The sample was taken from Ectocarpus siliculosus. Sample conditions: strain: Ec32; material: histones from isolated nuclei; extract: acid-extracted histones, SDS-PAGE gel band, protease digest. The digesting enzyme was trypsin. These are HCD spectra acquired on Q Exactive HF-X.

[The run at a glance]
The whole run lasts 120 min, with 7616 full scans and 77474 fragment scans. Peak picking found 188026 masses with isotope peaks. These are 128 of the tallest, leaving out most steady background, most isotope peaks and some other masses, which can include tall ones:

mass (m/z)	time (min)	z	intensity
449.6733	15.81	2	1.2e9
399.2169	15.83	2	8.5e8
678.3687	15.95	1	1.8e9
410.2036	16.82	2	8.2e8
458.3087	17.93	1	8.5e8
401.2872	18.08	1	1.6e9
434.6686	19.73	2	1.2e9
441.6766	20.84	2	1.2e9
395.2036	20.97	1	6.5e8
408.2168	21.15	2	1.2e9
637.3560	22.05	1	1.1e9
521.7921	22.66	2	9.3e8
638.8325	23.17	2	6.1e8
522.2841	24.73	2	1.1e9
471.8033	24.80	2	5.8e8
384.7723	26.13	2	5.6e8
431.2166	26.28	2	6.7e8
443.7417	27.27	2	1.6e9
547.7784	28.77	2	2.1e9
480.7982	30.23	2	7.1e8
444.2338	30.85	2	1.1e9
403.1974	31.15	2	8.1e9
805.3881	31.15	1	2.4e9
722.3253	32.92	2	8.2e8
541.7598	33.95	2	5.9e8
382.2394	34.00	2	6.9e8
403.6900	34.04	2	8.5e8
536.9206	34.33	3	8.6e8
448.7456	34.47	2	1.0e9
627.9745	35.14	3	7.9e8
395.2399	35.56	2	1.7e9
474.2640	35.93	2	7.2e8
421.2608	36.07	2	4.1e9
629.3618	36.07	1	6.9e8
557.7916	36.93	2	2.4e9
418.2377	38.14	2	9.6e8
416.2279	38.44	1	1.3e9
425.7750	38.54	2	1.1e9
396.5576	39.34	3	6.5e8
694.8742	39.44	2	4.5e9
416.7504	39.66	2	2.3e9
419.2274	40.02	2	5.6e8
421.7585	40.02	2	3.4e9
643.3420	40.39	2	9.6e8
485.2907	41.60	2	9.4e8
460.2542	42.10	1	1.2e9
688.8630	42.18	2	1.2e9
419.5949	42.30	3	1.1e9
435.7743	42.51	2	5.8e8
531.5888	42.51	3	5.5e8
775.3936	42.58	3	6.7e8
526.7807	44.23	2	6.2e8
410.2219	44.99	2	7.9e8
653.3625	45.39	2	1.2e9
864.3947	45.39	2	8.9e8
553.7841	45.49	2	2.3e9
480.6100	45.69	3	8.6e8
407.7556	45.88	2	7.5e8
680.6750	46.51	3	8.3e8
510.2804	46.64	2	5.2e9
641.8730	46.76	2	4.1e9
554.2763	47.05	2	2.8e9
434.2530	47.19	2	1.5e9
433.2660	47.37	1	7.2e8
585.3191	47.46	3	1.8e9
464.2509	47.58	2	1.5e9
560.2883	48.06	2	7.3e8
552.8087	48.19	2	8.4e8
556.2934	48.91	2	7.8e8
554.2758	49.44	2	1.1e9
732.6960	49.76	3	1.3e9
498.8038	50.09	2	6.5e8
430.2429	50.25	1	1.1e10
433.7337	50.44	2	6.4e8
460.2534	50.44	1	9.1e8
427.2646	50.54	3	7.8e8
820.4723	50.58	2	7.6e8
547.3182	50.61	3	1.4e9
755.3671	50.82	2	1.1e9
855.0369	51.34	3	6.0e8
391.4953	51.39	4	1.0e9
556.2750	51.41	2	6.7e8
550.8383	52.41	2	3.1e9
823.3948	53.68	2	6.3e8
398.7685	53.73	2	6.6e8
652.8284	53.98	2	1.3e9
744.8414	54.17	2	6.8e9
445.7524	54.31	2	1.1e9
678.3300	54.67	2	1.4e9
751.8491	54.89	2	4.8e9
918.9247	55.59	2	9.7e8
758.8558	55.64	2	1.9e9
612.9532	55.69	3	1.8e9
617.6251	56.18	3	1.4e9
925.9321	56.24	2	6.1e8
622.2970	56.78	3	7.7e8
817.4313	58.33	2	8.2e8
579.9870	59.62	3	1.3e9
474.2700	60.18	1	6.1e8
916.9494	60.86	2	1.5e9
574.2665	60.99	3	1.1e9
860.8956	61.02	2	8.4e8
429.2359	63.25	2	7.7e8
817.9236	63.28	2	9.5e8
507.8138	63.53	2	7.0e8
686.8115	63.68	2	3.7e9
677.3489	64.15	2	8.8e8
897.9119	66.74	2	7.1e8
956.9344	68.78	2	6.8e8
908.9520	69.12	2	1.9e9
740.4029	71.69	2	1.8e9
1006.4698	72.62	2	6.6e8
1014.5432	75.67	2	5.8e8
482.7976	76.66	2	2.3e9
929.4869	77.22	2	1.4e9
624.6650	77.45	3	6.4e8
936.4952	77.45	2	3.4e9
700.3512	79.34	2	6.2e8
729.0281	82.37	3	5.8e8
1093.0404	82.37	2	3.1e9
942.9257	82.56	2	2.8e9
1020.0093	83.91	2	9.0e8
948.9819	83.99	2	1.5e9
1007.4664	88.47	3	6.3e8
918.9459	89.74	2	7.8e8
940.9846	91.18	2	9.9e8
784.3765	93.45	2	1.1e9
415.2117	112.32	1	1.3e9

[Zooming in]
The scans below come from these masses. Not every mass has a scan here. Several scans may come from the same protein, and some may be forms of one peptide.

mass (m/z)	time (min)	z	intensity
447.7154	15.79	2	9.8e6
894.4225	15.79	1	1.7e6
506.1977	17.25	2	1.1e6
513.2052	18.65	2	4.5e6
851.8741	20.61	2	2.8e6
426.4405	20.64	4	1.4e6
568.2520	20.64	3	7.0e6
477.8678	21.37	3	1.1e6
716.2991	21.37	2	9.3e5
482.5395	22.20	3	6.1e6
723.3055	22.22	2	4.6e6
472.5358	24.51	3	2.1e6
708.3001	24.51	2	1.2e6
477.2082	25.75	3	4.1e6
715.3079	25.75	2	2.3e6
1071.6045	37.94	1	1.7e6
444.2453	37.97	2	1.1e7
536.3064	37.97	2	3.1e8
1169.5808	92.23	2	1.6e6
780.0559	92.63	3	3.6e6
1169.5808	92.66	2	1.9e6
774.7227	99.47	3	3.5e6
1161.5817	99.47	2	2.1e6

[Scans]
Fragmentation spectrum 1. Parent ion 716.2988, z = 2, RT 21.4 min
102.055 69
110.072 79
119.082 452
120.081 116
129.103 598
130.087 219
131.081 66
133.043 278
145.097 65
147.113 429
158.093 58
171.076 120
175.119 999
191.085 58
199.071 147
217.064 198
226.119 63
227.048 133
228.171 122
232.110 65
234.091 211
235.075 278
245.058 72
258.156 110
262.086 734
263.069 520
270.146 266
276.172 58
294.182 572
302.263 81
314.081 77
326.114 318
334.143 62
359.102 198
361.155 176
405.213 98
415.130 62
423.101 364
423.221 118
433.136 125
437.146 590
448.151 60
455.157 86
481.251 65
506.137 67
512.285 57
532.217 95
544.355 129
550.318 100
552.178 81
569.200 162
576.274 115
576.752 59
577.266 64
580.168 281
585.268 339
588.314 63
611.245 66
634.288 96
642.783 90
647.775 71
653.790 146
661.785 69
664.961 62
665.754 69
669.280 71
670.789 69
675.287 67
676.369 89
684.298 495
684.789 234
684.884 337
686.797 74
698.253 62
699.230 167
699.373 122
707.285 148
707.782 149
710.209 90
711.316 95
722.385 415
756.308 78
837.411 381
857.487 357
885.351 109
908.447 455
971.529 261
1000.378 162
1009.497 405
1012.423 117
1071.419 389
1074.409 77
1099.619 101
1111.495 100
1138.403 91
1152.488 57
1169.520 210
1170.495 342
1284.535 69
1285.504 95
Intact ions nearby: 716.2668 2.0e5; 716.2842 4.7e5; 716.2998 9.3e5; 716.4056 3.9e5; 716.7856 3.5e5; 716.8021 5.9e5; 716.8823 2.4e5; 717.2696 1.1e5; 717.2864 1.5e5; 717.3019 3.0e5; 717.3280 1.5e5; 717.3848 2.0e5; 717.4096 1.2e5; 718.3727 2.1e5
Peak assignments: 102.06 [E immonium]; 120.08 [F immonium]; 129.10 [y1-H2O]; 130.09 [y1-NH3]; 133.04 [C(cam) immonium]; 147.11 [y1]; 199.07 [b2-CH4SO]; 235.08 [a2]; 245.06 [b2-H2O]; 263.07 [b2]; 276.17 [y2-H2O]; 294.18 [y2]; 359.10 [b3-CH4SO]; 405.21 [y3-H2O]; 423.10 [b3]; 423.22 [y3]; 448.15 [int(DC(cam)TA)]; 506.14 [b4-H2O]; 576.75 [y10-NH3 2+]; 585.27 [y10 2+]; 642.78 [y11 2+]; 684.30 [p-CH4SO 2+]; 707.29 [p-H2O 2+]; 707.78 [p-NH3 2+]; 710.21 [b6]; 722.39 [y6]; 837.41 [y7]; 908.45 [y8]; 1009.50 [y9]; 1138.40 [b10]; 1152.49 [y10-NH3]; 1169.52 [y10]; 1284.54 [y11]
Putative IDs: {"M(ox)DC(cam)TADGNKEFK": "very strong"}
Protein: protein disulfide-isomerase (Pdi5, D8LG24)

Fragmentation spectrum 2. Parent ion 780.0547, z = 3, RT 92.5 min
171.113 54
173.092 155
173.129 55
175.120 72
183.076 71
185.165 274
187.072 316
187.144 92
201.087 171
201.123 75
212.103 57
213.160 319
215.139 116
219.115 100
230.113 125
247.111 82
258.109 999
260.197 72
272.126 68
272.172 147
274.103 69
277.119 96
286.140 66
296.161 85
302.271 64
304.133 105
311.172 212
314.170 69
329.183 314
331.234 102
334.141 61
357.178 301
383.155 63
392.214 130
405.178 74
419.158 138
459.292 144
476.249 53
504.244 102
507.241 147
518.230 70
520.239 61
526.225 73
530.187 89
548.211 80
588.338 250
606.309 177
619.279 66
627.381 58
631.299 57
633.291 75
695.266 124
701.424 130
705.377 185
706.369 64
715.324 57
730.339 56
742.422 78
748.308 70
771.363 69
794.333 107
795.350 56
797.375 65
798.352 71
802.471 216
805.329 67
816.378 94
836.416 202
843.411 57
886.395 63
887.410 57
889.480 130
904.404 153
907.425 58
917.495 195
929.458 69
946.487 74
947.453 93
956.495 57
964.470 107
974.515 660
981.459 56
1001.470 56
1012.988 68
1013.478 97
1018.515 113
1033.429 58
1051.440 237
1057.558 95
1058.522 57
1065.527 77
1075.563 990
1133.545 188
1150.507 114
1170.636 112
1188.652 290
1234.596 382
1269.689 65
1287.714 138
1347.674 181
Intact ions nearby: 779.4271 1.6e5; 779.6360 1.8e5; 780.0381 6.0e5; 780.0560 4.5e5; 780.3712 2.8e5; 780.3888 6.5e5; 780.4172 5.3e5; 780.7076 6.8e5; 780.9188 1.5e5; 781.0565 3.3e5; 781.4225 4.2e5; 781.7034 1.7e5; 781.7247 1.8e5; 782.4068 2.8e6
Peak assignments: 171.11 [int(AV)]; 185.17 [int(VL-CO)]; 187.07 [b2]; 187.14 [int(LT-CO)]; 213.16 [int(VL)]; 215.14 [int(LT)]; 219.12 [int(VM(ox)-CO)]; 230.11 [a3]; 247.11 [int(VM(ox))]; 258.11 [b3]; 260.20 [y2]; 272.13 [int(DGV)]; 274.10 [int(TGD)]; 277.12 [int(FE)]; 286.14 [int(DAV)]; 304.13 [int(GVM(ox))]; 329.18 [a4]; 331.23 [y3]; 357.18 [b4]; 419.16 [int(DGVM(ox))]; 459.29 [y4]; 476.25 [a5]; 504.24 [b5]; 588.34 [y5]; 633.29 [b6]; 701.42 [y6]; 748.31 [b7]; 802.47 [y7]; 805.33 [b8]; 886.40 [b9-H2O]; 904.40 [b9]; 917.50 [y8]; 956.50 [y9-H2O]; 974.52 [y9]; 1033.43 [b10-H2O]; 1051.44 [b10]; 1057.56 [y10-H2O]; 1075.56 [y10]; 1150.51 [b11]; 1170.64 [y11-H2O]; 1188.65 [y11]; 1287.71 [y12]
Putative IDs: {"ADAVFEDGVM(ox)VLTGDTIEQAIK": "very strong"}
Protein: protein disulfide-isomerase (Pdi5, D8LG24)

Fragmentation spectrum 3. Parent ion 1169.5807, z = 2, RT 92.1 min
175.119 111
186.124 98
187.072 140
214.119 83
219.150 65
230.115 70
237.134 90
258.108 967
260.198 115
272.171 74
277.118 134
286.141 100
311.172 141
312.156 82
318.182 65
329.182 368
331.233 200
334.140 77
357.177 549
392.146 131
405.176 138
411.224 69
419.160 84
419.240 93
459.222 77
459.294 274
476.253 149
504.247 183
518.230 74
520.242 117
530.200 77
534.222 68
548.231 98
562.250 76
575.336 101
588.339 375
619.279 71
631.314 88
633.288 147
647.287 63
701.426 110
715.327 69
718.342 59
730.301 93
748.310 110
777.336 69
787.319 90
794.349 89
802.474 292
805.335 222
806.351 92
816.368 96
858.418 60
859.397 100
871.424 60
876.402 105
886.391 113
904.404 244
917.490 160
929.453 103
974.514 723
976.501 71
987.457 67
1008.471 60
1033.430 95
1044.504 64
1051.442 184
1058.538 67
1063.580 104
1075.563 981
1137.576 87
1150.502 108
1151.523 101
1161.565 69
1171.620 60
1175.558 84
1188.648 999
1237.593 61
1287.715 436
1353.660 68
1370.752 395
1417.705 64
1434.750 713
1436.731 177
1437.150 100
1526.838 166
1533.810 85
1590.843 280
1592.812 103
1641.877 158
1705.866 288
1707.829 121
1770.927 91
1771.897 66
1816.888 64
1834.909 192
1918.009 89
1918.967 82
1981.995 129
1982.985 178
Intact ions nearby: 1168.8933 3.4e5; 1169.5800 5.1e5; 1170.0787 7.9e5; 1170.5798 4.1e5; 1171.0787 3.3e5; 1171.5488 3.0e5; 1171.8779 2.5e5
Same neutral mass as scan 2, at another charge and at about the same time. Shared peaks include that scan's y5, y6, y7, y8, y9, y10, y11 and y12.
Peak assignments: 187.07 [b2]; 230.12 [a3]; 258.11 [b3]; 260.20 [y2]; 277.12 [int(FE)]; 286.14 [int(DAV)]; 318.18 [int(AVF)]; 329.18 [a4]; 331.23 [y3]; 357.18 [b4]; 392.15 [int(FED)]; 419.16 [int(DGVM(ox))]; 459.29 [y4]; 476.25 [a5]; 504.25 [b5]; 588.34 [y5]; 633.29 [b6]; 701.43 [y6]; 730.30 [b7-H2O]; 748.31 [b7]; 777.34 [a8]; 787.32 [b8-H2O]; 802.47 [y7]; 805.34 [b8]; 886.39 [b9-H2O]; 904.40 [b9]; 917.49 [y8]; 974.51 [y9]; 1033.43 [b10-H2O]; 1051.44 [b10]; 1058.54 [y10-NH3]; 1075.56 [y10]; 1137.58 [p-CH4SO 2+]; 1150.50 [b11]; 1171.62 [y11-NH3]; 1188.65 [y11]; 1287.72 [y12]; 1370.75 [y13-CH4SO]; 1434.75 [y13]; 1526.84 [y15-CH4SO]; 1533.81 [y14]; 1590.84 [y15]; 1641.88 [y16-CH4SO]; 1705.87 [y16]; 1816.89 [y17-H2O]; 1834.91 [y17]; 1982.00 [y18]; 1982.99 [y18 13C]
Putative IDs: {"ADAVFEDGVM(ox)VLTGDTIEQAIK": "very strong"}
Protein: protein disulfide-isomerase (Pdi5, D8LG24)

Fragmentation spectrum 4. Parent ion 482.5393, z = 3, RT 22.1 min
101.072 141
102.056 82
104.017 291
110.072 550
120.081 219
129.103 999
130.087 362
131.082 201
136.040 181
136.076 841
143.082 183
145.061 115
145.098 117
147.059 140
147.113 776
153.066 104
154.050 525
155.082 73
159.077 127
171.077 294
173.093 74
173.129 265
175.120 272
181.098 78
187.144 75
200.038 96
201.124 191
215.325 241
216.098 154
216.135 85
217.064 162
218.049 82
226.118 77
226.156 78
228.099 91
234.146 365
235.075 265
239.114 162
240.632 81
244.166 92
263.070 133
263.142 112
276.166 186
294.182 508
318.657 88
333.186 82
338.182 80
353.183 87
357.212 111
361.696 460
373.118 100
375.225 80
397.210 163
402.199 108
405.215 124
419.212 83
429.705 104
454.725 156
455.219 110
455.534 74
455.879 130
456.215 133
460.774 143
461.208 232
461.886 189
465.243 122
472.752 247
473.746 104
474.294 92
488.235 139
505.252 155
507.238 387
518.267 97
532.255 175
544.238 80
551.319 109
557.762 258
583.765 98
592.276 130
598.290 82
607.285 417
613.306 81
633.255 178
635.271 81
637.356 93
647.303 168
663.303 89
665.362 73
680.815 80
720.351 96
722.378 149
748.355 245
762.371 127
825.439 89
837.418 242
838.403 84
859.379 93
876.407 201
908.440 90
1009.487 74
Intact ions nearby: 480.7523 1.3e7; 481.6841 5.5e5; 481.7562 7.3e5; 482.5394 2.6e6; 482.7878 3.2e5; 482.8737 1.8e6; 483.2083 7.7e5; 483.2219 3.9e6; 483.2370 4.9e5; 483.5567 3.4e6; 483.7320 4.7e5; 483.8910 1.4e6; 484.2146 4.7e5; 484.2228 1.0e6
Compared with scan 1, the neutral mass is about 14.01 Da heavier. Shared peaks include that scan's b2, y1, y2, y6, y7, y8 and y9. Moved by the same mass, divided by the ion's charge: scan 1's y10 2+ to 592.28.
Peak assignments: 102.06 [E immonium]; 120.08 [F immonium]; 129.10 [y1-H2O]; 130.09 [y1-NH3]; 147.11 [y1]; 235.08 [a2]; 263.07 [b2]; 276.17 [y4 2+]; 294.18 [y2]; 333.19 [y5 2+]; 353.18 [y6-NH3 2+]; 361.70 [y6 2+]; 373.12 [b3-CH4SO]; 405.22 [y3-H2O]; 419.21 [y7 2+]; 454.73 [y8 2+]; 461.21 [p-CH4SO 3+]; 505.25 [y9 2+]; 551.32 [y4]; 583.77 [y10-NH3 2+]; 592.28 [y10 2+]; 665.36 [y5]; 722.38 [y6]; 837.42 [y7]; 908.44 [y8]; 1009.49 [y9]
Putative IDs: {"M(ox)DC(pam)TADGNKEFK": "strong"}
Protein: protein disulfide-isomerase (Pdi5, D8LG24)

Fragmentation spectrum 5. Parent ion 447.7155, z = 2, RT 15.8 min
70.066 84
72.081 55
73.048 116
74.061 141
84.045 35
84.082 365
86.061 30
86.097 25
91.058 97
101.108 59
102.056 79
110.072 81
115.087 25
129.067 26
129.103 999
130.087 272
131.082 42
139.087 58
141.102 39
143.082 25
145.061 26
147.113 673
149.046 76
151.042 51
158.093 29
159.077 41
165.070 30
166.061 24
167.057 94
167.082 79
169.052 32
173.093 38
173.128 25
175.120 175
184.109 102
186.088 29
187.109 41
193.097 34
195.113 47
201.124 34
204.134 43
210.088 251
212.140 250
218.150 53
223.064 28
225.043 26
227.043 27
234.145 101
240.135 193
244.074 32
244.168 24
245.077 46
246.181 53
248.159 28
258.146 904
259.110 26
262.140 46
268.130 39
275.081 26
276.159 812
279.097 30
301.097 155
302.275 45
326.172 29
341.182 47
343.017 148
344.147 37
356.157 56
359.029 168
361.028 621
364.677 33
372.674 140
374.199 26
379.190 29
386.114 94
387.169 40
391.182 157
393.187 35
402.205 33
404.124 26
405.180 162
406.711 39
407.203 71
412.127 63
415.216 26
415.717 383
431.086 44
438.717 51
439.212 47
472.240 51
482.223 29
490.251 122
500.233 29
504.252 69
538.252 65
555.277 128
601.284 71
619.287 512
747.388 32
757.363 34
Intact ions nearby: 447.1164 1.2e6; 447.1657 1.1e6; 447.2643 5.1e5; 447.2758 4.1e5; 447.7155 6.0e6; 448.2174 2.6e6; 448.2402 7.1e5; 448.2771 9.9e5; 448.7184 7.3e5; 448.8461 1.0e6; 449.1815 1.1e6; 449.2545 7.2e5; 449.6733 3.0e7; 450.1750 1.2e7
Peak assignments: 72.08 [V immonium]; 84.05 [E-H2O immonium]; 84.08 [K-NH3 immonium]; 101.11 [K immonium]; 102.06 [E immonium]; 129.10 [y1-H2O]; 130.09 [y1-NH3]; 147.11 [y1]; 212.14 [b2-CH4SO]; 258.15 [y2-H2O]; 259.11 [b2-NH3]; 276.16 [y2]; 341.18 [b3-CH4SO]; 344.15 [int(EVD)]; 374.20 [y6 2+]; 387.17 [b3-H2O]; 391.18 [y3]; 405.18 [b3]; 415.72 [p-CH4SO 2+]; 438.72 [p-H2O 2+]; 472.24 [y4-H2O]; 490.25 [y4]; 504.25 [b4]; 555.28 [b5-CH4SO]; 601.28 [y5-H2O]; 619.29 [b5]; 747.39 [y6]
Putative IDs: {"M(ox)KEVDEK": "very strong"}
Protein: protein disulfide-isomerase (Pdi5, D8LG24)

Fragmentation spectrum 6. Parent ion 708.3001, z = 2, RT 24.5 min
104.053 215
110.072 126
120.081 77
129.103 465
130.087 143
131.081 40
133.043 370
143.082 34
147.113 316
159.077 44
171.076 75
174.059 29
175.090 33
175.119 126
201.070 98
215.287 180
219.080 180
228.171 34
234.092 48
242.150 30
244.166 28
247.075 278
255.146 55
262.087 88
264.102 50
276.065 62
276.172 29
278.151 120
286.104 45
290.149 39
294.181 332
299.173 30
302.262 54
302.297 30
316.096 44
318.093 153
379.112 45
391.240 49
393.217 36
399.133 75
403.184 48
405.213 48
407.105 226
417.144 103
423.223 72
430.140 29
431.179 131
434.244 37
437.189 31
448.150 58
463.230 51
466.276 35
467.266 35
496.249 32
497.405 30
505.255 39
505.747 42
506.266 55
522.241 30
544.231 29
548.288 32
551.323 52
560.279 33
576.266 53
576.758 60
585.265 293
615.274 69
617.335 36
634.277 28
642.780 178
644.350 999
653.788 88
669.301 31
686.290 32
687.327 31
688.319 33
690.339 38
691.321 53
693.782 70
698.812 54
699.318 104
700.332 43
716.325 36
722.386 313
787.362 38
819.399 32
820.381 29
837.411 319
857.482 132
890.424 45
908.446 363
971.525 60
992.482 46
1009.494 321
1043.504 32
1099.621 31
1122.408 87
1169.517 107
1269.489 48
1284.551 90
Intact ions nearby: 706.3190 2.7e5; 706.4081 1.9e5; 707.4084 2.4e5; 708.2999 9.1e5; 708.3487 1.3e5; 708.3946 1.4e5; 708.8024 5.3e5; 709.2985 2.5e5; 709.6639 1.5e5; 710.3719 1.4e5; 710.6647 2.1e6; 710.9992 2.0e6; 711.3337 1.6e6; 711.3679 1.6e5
Compared with scan 1, this peptide measures about 16.00 Da lighter. Recurring here: scan 1's y6, y7, y8, y9, y10, y10 2+, y11 and y11 2+. Moved by the same mass: that scan's b2 to 247.08, b3 to 407.11, b10 to 1122.41.
Peak assignments: 104.05 [M immonium]; 120.08 [F immonium]; 129.10 [y1-H2O]; 130.09 [y1-NH3]; 133.04 [C(cam) immonium]; 147.11 [y1]; 219.08 [a2]; 234.09 [int(C(cam)T-CO)]; 247.08 [b2]; 262.09 [int(C(cam)T)]; 276.07 [int(DC(cam))]; 276.17 [y2-H2O]; 294.18 [y2]; 379.11 [a3]; 405.21 [y3-H2O]; 407.11 [b3]; 423.22 [y3]; 448.15 [int(DC(cam)TA)]; 496.25 [y9-H2O 2+]; 505.26 [y9 2+]; 551.32 [y4]; 576.27 [y10-H2O 2+]; 576.76 [y10-NH3 2+]; 585.27 [y10 2+]; 642.78 [y11 2+]; 722.39 [y6]; 819.40 [y7-H2O]; 820.38 [y7-NH3]; 837.41 [y7]; 908.45 [y8]; 1009.49 [y9]; 1122.41 [b10]; 1169.52 [y10]; 1269.49 [b11]; 1284.55 [y11]
Putative IDs: {"MDC(cam)TADGNKEFK": "very strong"}
Protein: protein disulfide-isomerase (Pdi5, D8LG24)

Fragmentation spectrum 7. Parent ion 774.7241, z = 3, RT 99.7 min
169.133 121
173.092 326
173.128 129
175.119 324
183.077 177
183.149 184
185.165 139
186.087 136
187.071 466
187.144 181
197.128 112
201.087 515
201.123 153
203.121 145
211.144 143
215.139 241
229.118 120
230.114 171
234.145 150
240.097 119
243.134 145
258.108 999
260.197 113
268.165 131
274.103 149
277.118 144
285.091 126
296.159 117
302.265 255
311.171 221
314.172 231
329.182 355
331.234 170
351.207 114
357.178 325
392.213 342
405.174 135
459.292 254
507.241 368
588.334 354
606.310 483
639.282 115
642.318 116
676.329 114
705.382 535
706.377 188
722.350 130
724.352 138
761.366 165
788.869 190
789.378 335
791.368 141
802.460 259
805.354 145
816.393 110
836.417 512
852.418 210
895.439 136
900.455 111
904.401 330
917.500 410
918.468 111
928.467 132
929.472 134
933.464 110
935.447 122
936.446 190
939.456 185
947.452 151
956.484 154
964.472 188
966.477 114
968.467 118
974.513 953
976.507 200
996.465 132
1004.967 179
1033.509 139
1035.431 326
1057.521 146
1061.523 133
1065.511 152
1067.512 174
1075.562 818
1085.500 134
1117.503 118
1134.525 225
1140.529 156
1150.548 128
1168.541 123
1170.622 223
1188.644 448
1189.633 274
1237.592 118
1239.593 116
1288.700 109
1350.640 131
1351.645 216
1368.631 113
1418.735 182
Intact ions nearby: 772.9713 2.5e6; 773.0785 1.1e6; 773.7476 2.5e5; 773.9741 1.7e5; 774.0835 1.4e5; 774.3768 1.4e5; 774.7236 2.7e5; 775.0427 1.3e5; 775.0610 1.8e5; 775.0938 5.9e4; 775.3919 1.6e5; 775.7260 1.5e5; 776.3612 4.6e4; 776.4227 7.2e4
Compared with scan 2, this peptide measures about 15.99 Da lighter. Shared peaks include scan 2's y3, y4, y5, y7, y8, y9, y10 and y11. Shifted by that mass: scan 2's b10 to 1035.43, b11 to 1134.53.
Peak assignments: 187.07 [b2]; 230.11 [a3]; 240.10 [b3-H2O]; 258.11 [b3]; 260.20 [y2]; 274.10 [int(TGD)]; 329.18 [a4]; 331.23 [y3]; 351.21 [y6 2+]; 357.18 [b4]; 459.29 [y4]; 588.33 [y5]; 802.46 [y7]; 900.46 [y8-NH3]; 904.40 [b9]; 917.50 [y8]; 974.51 [y9]; 1035.43 [b10]; 1075.56 [y10]; 1134.53 [b11]; 1170.62 [y11-H2O]; 1188.64 [y11]; 1418.74 [y13]
Putative IDs: {"ADAVFEDGVMVLTGDTIEQAIK": "very strong"}
Protein: protein disulfide-isomerase (Pdi5, D8LG24)

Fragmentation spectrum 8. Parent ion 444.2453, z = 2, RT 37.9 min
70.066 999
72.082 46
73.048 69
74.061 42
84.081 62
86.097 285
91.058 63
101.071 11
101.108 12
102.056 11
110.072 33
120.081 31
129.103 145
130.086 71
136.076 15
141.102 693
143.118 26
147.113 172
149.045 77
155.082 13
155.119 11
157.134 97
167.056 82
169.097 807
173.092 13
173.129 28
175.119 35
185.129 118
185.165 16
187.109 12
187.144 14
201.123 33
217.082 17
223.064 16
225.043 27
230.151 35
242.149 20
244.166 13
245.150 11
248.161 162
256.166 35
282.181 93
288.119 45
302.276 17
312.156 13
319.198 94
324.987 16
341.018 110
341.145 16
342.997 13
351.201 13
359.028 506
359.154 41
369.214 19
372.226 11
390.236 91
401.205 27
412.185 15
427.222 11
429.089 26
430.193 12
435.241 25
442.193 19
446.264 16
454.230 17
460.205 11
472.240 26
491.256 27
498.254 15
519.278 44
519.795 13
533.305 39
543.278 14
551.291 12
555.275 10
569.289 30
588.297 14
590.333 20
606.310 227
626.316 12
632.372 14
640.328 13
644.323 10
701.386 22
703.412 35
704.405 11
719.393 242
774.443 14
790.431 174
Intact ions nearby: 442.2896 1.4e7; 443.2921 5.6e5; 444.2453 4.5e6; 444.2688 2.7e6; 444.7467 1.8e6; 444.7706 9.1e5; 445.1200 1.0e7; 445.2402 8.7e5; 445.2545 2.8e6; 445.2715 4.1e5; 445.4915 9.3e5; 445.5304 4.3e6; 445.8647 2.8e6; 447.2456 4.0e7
Peak assignments: 70.07 [P immonium]; 74.06 [T immonium]; 84.08 [K-NH3 immonium]; 86.10 [L/I immonium]; 101.11 [K immonium]; 102.06 [E immonium]; 129.10 [y1-H2O]; 130.09 [y1-NH3]; 141.10 [a2]; 147.11 [y1]; 155.08 [int(AT-H2O)]; 157.13 [int(AL-CO)]; 169.10 [b2]; 173.09 [int(AT)]; 173.13 [int(LS-CO)]; 185.13 [int(AL)]; 187.11 [y4-NH3 2+]; 201.12 [int(LS)]; 217.08 [int(SE)]; 230.15 [y2-H2O]; 248.16 [y2]; 282.18 [b3]; 288.12 [int(SEA)]; 319.20 [y3]; 351.20 [b4-H2O]; 359.15 [int(SEAA)]; 369.21 [b4]; 372.23 [y4-H2O]; 390.24 [y4]; 401.21 [int(ALSE)]; 435.24 [p-H2O 2+]; 498.25 [b5]; 519.28 [y5]; 569.29 [b6]; 588.30 [y6-H2O]; 606.31 [y6]; 640.33 [b7]; 701.39 [y7-H2O]; 719.39 [y7]; 790.43 [y8]
Putative IDs: {"PALSEAATK": "very strong"}
Protein: protein disulfide-isomerase (Pdi5, D8LG24)

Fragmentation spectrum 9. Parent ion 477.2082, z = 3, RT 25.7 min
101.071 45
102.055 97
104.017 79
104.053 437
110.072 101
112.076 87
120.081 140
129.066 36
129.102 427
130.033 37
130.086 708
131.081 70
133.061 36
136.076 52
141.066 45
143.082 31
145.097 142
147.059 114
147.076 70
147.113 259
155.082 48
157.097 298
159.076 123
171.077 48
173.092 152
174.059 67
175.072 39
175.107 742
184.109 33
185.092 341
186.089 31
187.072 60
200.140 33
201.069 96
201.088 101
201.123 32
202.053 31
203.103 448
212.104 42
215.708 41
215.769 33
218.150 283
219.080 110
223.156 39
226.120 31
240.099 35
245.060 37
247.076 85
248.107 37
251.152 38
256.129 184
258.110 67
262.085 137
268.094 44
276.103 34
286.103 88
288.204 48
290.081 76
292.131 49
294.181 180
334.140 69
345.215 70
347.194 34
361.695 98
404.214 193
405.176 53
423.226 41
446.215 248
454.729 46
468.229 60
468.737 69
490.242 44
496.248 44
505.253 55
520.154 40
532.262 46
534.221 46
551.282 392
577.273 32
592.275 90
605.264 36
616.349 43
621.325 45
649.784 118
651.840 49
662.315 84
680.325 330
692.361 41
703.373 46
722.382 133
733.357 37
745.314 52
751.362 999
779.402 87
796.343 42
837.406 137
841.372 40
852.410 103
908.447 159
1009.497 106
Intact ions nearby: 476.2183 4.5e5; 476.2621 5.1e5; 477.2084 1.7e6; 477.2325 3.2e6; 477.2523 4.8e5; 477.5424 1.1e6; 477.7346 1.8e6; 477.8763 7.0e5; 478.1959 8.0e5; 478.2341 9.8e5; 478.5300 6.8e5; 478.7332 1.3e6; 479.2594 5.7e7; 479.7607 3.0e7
Against scan 6, this peptide measures about 14.02 Da heavier. Recurring here: that scan's y1, y2, y3, y6, y7, y8, y9 and y9 2+. Shifted by that mass, divided by the ion's charge: scan 6's y10 2+ to 592.28, y11 2+ to 649.78.
Peak assignments: 102.06 [E immonium]; 104.05 [M immonium]; 120.08 [F immonium]; 129.10 [y1-H2O]; 130.09 [y1-NH3]; 147.11 [y1]; 219.08 [a2]; 247.08 [b2]; 294.18 [y2]; 361.70 [y6 2+]; 423.23 [y3]; 446.22 [y8-NH3 2+]; 454.73 [y8 2+]; 496.25 [y9-H2O 2+]; 505.25 [y9 2+]; 592.28 [y10 2+]; 649.78 [y11 2+]; 722.38 [y6]; 837.41 [y7]; 908.45 [y8]; 1009.50 [y9]
Putative IDs: {"MDC(pam)TADGNKEFK": "strong"}
Protein: protein disulfide-isomerase (Pdi5, D8LG24)

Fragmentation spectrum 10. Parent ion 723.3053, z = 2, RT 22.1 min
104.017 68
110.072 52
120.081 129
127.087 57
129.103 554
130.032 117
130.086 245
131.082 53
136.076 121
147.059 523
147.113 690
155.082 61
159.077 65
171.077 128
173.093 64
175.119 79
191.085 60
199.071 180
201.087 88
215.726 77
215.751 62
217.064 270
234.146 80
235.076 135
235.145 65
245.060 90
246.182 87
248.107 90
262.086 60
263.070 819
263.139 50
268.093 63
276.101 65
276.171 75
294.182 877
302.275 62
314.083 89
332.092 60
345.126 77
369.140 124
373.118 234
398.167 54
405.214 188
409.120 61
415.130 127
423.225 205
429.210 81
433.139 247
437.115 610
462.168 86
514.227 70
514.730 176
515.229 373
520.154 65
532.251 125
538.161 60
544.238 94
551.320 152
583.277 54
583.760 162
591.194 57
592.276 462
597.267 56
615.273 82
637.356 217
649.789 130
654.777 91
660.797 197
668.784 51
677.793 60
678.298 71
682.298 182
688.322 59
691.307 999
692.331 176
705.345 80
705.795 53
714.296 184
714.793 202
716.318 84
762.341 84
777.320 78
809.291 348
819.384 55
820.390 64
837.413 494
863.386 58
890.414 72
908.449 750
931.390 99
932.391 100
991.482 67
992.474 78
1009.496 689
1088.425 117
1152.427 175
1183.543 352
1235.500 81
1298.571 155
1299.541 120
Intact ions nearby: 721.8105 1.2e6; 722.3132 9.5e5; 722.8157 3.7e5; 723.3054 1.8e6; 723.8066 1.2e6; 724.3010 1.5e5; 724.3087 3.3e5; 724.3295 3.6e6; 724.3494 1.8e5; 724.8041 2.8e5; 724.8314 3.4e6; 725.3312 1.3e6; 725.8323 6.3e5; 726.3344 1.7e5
Same neutral mass as scan 4, at another charge and at about the same time. Shared peaks include scan 4's b2, y1, y2, y4, y7, y8, y9 and y10 2+.
Peak assignments: 120.08 [F immonium]; 129.10 [y1-H2O]; 130.09 [y1-NH3]; 147.11 [y1]; 155.08 [int(TA-H2O)]; 173.09 [int(TA)]; 199.07 [b2-CH4SO]; 235.08 [a2]; 245.06 [b2-H2O]; 248.11 [int(C(pam)T-CO)]; 263.07 [b2]; 276.10 [int(C(pam)T)]; 276.17 [y2-H2O]; 294.18 [y2]; 373.12 [b3-CH4SO]; 405.21 [y3-H2O]; 409.12 [a3]; 423.23 [y3]; 429.21 [int(GNKE)]; 437.12 [b3]; 462.17 [int(DC(pam)TA)]; 520.15 [b4-H2O]; 538.16 [b4]; 551.32 [y4]; 583.76 [y10-NH3 2+]; 591.19 [b5-H2O]; 592.28 [y10 2+]; 649.79 [y11 2+]; 691.31 [p-CH4SO 2+]; 714.30 [p-H2O 2+]; 714.79 [p-NH3 2+]; 820.39 [y7-NH3]; 837.41 [y7]; 908.45 [y8]; 991.48 [y9-H2O]; 992.47 [y9-NH3]; 1009.50 [y9]; 1152.43 [b10]; 1183.54 [y10]; 1235.50 [b11-CH4SO]; 1298.57 [y11]
Putative IDs: {"M(ox)DC(pam)TADGNKEFK": "strong"}
Protein: protein disulfide-isomerase (Pdi5, D8LG24)

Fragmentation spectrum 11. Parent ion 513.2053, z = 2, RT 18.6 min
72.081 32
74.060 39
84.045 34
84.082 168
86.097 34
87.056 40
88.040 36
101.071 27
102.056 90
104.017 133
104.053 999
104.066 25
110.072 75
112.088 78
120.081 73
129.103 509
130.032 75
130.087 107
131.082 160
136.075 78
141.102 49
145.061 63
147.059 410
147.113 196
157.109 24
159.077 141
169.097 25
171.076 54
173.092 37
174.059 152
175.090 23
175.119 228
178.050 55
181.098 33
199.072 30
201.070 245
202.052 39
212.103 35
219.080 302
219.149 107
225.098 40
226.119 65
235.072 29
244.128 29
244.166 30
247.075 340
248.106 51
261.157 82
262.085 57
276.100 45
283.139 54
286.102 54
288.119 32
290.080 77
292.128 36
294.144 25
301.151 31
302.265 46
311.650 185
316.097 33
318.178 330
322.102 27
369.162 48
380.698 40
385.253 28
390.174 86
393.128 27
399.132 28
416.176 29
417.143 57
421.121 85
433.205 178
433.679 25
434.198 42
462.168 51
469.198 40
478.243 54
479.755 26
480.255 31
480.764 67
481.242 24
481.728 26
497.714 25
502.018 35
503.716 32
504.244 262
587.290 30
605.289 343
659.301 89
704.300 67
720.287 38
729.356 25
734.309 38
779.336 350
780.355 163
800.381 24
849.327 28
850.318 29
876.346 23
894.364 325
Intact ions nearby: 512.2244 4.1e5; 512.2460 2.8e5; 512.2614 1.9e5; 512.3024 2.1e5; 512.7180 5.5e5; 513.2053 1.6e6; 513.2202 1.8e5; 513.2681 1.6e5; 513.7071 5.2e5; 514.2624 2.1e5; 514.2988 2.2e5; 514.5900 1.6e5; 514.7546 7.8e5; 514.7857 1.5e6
Relative to scan 9, the neutral mass is about 404.21 Da lighter. Shared peaks include scan 9's b2 and y1. Moved by the same mass, divided by the ion's charge: that scan's y6 to 318.18 (y3 here), y7 to 433.21 (y4 here), y8 to 504.24 (y5 here), y9 to 605.29 (y6 here), y10 2+ to 390.17 (y7 2+ here).
Peak assignments: 74.06 [T immonium]; 84.08 [K-NH3 immonium]; 87.06 [N immonium]; 88.04 [D immonium]; 104.05 [M immonium]; 129.10 [y1-H2O]; 130.09 [y1-NH3]; 147.11 [y1]; 173.09 [int(TA)]; 219.08 [a2]; 244.13 [y2-NH3]; 247.08 [b2]; 248.11 [int(C(pam)T-CO)]; 261.16 [y2]; 262.09 [int(DC(pam)-CO)]; 276.10 [int(C(pam)T)]; 288.12 [int(TAD)]; 290.08 [int(DC(pam))]; 294.14 [y6-H2O 2+]; 301.15 [y3-NH3]; 318.18 [y3]; 390.17 [y7 2+]; 393.13 [a3]; 416.18 [y4-NH3]; 421.12 [b3]; 433.21 [y4]; 462.17 [int(DC(pam)TA)]; 504.24 [y5]; 605.29 [y6]; 779.34 [y7]; 876.35 [y8-H2O]; 894.36 [y8]
Putative IDs: {"MDC(pam)TADGNK": "strong"}
Protein: protein disulfide-isomerase (Pdi5, D8LG24)

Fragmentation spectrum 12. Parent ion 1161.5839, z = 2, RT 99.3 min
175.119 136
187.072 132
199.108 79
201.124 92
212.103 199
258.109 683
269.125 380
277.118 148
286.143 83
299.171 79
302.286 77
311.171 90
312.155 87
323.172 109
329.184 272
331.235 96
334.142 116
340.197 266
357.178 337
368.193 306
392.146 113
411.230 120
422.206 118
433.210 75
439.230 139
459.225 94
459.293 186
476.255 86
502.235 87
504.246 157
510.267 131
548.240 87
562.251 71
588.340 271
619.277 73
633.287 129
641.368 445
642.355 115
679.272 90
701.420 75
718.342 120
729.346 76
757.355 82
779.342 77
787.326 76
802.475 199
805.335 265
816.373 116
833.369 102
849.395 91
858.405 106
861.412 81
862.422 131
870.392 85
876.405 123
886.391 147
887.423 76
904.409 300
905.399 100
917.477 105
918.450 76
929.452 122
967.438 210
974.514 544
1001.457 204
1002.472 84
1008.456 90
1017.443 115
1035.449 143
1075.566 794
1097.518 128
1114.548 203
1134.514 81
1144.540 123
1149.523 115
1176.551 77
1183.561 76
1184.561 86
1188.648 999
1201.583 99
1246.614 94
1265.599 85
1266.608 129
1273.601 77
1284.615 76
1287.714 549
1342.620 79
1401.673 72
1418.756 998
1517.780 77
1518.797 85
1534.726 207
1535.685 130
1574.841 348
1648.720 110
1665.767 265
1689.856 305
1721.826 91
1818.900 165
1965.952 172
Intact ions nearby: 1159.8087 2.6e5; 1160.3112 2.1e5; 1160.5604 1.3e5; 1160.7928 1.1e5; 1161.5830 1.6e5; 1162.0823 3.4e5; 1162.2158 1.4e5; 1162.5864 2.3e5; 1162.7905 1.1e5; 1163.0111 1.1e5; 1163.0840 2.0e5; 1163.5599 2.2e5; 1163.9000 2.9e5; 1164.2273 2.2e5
The same neutral mass as scan 7, at another charge and at about the same time. Recurring here: scan 7's y3, y4, y5, y7, y9, y10, y11 and y13.
Peak assignments: 187.07 [b2]; 258.11 [b3]; 277.12 [int(FE)]; 329.18 [a4]; 331.24 [y3]; 357.18 [b4]; 392.15 [int(FED)]; 433.21 [int(DAVF)]; 459.29 [y4]; 504.25 [b5]; 588.34 [y5]; 633.29 [b6]; 701.42 [y6]; 787.33 [b8-H2O]; 802.48 [y7]; 805.34 [b8]; 876.41 [a9]; 886.39 [b9-H2O]; 904.41 [b9]; 974.51 [y9]; 1017.44 [b10-H2O]; 1035.45 [b10]; 1075.57 [y10]; 1134.51 [b11]; 1188.65 [y11]; 1287.71 [y12]; 1418.76 [y13]; 1574.84 [y15]; 1689.86 [y16]; 1818.90 [y17]
Putative IDs: {"ADAVFEDGVMVLTGDTIEQAIK": "very strong"}
Protein: protein disulfide-isomerase (Pdi5, D8LG24)

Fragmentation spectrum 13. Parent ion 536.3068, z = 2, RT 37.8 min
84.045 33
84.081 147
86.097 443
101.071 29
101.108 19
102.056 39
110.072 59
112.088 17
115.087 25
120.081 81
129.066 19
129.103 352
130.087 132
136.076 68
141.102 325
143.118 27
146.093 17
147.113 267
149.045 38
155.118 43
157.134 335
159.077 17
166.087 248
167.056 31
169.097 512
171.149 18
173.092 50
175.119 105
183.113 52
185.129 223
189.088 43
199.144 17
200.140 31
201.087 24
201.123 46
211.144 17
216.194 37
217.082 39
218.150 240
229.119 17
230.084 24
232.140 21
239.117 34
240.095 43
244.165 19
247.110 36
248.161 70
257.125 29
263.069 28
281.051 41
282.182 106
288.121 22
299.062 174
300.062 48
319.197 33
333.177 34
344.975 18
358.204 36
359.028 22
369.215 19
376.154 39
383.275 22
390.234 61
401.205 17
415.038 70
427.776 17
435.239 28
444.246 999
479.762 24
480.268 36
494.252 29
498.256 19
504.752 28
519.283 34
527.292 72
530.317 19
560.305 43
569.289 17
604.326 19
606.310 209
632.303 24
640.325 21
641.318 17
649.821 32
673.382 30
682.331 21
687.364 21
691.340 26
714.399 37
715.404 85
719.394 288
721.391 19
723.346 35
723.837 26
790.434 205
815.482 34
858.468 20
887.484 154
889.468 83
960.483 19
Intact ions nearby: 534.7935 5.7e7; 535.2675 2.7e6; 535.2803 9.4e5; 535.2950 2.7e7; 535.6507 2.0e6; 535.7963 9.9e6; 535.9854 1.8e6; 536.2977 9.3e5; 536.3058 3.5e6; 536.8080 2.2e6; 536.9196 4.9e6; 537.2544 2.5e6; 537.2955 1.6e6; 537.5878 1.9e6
Against scan 8, this peptide measures about 184.12 Da heavier. The two peak together, so the shorter may have broken off the longer in the ion source. Recurring here: scan 8's y1, y2, y3, y4, y5, y6, y7 and y8.
Peak assignments: 84.05 [E-H2O immonium]; 84.08 [K-NH3 immonium]; 86.10 [L/I immonium]; 101.11 [K immonium]; 102.06 [E immonium]; 129.10 [y1-H2O]; 130.09 [y1-NH3]; 141.10 [int(AP-CO)]; 147.11 [y1]; 157.13 [a2]; 169.10 [int(AP)]; 173.09 [int(AT)]; 183.11 [int(LS-H2O)]; 185.13 [b2]; 189.09 [int(SE-CO)]; 201.09 [int(EA)]; 201.12 [int(LS)]; 217.08 [int(SE)]; 248.16 [y2]; 282.18 [b3]; 288.12 [int(SEA)]; 319.20 [y3]; 369.22 [int(PALS)]; 390.23 [y4]; 401.21 [int(ALSE)]; 435.24 [y9-H2O 2+]; 444.25 [y9 2+]; 479.76 [y10 2+]; 498.26 [int(PALSE)]; 519.28 [y5]; 606.31 [y6]; 719.39 [y7]; 790.43 [y8]; 887.48 [y9]
Putative IDs: {"LAPALSEAATK": "very strong"}
Protein: protein disulfide-isomerase (Pdi5, D8LG24)

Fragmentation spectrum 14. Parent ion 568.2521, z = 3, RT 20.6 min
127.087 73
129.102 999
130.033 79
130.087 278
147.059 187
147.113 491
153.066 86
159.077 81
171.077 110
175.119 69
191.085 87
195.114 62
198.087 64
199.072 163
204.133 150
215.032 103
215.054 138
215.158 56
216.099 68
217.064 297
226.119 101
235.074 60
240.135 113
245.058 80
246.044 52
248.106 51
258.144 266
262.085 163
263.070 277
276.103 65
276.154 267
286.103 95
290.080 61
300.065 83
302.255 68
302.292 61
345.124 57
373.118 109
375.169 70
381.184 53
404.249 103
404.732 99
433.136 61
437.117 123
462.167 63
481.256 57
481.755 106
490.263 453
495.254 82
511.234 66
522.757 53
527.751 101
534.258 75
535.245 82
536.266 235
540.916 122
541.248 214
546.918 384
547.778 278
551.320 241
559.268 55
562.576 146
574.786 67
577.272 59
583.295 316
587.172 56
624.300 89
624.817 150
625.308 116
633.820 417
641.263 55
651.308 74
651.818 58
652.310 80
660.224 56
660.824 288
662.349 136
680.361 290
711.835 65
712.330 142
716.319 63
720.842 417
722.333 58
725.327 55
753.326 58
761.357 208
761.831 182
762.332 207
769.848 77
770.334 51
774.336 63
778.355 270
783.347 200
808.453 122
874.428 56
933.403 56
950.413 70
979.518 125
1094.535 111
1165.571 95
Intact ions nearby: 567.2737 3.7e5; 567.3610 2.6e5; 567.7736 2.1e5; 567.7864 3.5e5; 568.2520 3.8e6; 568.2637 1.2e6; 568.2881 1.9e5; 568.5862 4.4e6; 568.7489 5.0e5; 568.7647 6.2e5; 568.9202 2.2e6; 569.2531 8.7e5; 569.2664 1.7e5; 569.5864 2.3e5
Relative to scan 4, this peptide measures about 257.14 Da heavier. Shared peaks include scan 4's b2 and y1. Shifted by that mass, divided by the ion's charge: that scan's y2 to 551.32 (y4 here), y4 to 808.45 (y6 here), y4 2+ to 404.73 (y6 2+ here), y6 to 979.52 (y8 here), y6 2+ to 490.26 (y8 2+ here).
Peak assignments: 129.10 [y1-H2O]; 130.09 [y1-NH3]; 147.11 [y1]; 199.07 [b2-CH4SO]; 235.07 [a2]; 245.06 [b2-H2O]; 248.11 [int(C(pam)T-CO)]; 258.14 [y2-H2O]; 262.09 [int(DC(pam)-CO)]; 263.07 [b2]; 276.10 [int(C(pam)T)]; 276.15 [y2]; 290.08 [int(DC(pam))]; 373.12 [b3-CH4SO]; 404.25 [y3]; 404.73 [y6 2+]; 437.12 [b3]; 462.17 [int(DC(pam)TA)]; 481.26 [y8-H2O 2+]; 481.76 [y8-NH3 2+]; 490.26 [y8 2+]; 534.26 [int(EFKE)]; 546.92 [p-CH4SO 3+]; 547.78 [y9 2+]; 551.32 [y4]; 562.58 [p-NH3 3+]; 574.79 [y10-NH3 2+]; 583.30 [y10 2+]; 624.82 [y11-H2O 2+]; 625.31 [y11-NH3 2+]; 633.82 [y11 2+]; 660.22 [b6-CH4SO]; 662.35 [y5-H2O]; 680.36 [y5]; 711.84 [y12-H2O 2+]; 712.33 [y12-NH3 2+]; 720.84 [y12 2+]; 769.85 [y13-NH3 2+]; 778.36 [y13 2+]; 808.45 [y6]; 979.52 [y8]
Putative IDs: {"M(ox)DC(pam)TADGNKEFKEK": "strong"}
Protein: protein disulfide-isomerase (Pdi5, D8LG24)

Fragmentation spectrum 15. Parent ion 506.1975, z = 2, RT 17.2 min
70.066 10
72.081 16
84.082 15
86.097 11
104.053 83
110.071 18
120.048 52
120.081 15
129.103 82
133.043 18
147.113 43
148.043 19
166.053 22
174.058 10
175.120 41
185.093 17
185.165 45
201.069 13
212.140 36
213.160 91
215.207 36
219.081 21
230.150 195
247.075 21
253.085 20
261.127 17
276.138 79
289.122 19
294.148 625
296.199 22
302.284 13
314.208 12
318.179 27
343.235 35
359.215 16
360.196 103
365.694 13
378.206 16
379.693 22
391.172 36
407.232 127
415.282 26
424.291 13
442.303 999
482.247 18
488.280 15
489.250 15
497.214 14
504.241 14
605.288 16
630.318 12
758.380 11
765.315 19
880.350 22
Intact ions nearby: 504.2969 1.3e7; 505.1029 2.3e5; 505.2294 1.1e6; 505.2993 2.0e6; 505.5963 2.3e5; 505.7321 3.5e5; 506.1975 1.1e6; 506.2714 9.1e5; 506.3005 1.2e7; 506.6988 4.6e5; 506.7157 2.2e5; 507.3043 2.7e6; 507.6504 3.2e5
Relative to scan 11, this peptide measures about 14.02 Da lighter. Shared peaks include scan 11's b2, y1, y3, y5 and y6. Moved by the same mass: scan 11's y7 to 765.32, y8 to 880.35.
Peak assignments: 84.08 [K-NH3 immonium]; 104.05 [M immonium]; 129.10 [y1-H2O]; 133.04 [C(cam) immonium]; 147.11 [y1]; 219.08 [a2]; 247.08 [b2]; 294.15 [y6-H2O 2+]; 318.18 [y3]; 504.24 [y5]; 605.29 [y6]; 765.32 [y7]; 880.35 [y8]
Putative IDs: {"MDC(cam)TADGNK": "very strong"}
Protein: protein disulfide-isomerase (Pdi5, D8LG24)

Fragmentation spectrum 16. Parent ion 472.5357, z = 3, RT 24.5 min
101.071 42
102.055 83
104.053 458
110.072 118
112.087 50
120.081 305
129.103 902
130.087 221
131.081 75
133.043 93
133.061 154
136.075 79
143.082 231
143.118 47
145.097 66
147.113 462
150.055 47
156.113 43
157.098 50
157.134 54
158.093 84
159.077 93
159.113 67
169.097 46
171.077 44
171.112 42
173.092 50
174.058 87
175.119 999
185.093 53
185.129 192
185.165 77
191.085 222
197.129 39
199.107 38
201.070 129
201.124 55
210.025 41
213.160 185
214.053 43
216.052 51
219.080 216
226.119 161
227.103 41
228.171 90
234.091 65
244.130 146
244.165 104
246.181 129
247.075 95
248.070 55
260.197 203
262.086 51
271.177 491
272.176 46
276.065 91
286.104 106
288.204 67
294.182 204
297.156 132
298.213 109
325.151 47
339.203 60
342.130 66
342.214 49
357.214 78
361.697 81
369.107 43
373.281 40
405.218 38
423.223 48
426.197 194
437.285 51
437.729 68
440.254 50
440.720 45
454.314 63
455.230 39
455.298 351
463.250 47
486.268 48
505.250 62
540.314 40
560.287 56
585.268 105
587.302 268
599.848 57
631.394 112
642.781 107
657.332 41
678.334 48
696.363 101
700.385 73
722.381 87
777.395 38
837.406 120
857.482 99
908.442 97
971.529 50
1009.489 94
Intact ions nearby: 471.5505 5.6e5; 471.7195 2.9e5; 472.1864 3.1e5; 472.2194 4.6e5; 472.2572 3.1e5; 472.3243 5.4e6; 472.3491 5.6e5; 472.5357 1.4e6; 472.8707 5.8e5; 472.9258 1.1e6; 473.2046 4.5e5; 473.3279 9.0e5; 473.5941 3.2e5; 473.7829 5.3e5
Same neutral mass as scan 6, at another charge and at about the same time. The peaks in common include that scan's y3, y6, y7, y8, y9, y9 2+, y10 2+ and y11 2+.
Peak assignments: 102.06 [E immonium]; 104.05 [M immonium]; 120.08 [F immonium]; 129.10 [y1-H2O]; 130.09 [y1-NH3]; 133.04 [C(cam) immonium]; 147.11 [y1]; 219.08 [a2]; 247.08 [b2]; 294.18 [y2]; 361.70 [y6 2+]; 405.22 [y3-H2O]; 423.22 [y3]; 505.25 [y9 2+]; 585.27 [y10 2+]; 642.78 [y11 2+]; 722.38 [y6]; 837.41 [y7]; 908.44 [y8]; 1009.49 [y9]
Putative IDs: {"MDC(cam)TADGNKEFK": "very strong"}
Protein: protein disulfide-isomerase (Pdi5, D8LG24)

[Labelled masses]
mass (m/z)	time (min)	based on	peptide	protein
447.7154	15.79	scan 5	M(ox)KEVDEK	Pdi5
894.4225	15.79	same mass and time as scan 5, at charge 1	M(ox)KEVDEK	Pdi5
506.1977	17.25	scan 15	MDC(cam)TADGNK	Pdi5
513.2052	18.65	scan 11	MDC(pam)TADGNK	Pdi5
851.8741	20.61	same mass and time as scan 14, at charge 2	M(ox)DC(pam)TADGNKEFKEK	Pdi5
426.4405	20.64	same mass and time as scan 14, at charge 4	M(ox)DC(pam)TADGNKEFKEK	Pdi5
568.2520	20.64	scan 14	M(ox)DC(pam)TADGNKEFKEK	Pdi5
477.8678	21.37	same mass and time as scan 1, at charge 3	M(ox)DC(cam)TADGNKEFK	Pdi5
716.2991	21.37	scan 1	M(ox)DC(cam)TADGNKEFK	Pdi5
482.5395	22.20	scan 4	M(ox)DC(pam)TADGNKEFK	Pdi5
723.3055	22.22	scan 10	M(ox)DC(pam)TADGNKEFK	Pdi5
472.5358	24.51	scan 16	MDC(cam)TADGNKEFK	Pdi5
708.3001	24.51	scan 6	MDC(cam)TADGNKEFK	Pdi5
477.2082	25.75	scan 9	MDC(pam)TADGNKEFK	Pdi5
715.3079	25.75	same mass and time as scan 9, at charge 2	MDC(pam)TADGNKEFK	Pdi5
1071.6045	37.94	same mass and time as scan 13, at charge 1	LAPALSEAATK	Pdi5
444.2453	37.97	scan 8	PALSEAATK	Pdi5
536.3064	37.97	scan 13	LAPALSEAATK	Pdi5
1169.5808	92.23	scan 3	ADAVFEDGVM(ox)VLTGDTIEQAIK	Pdi5
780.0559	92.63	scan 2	ADAVFEDGVM(ox)VLTGDTIEQAIK	Pdi5
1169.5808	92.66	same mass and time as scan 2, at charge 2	ADAVFEDGVM(ox)VLTGDTIEQAIK	Pdi5
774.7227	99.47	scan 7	ADAVFEDGVMVLTGDTIEQAIK	Pdi5
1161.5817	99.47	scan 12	ADAVFEDGVMVLTGDTIEQAIK	Pdi5

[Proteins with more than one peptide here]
- Scans 1, 2, 3, 4, 5, 6, 7, 8, 9, 10, 11, 12, 13, 14, 15 and 16: 7 peptides of protein disulfide-isomerase (Pdi5, D8LG24). These scans cover residues 28-49, 69-86 and 92-105 of its 294 residues.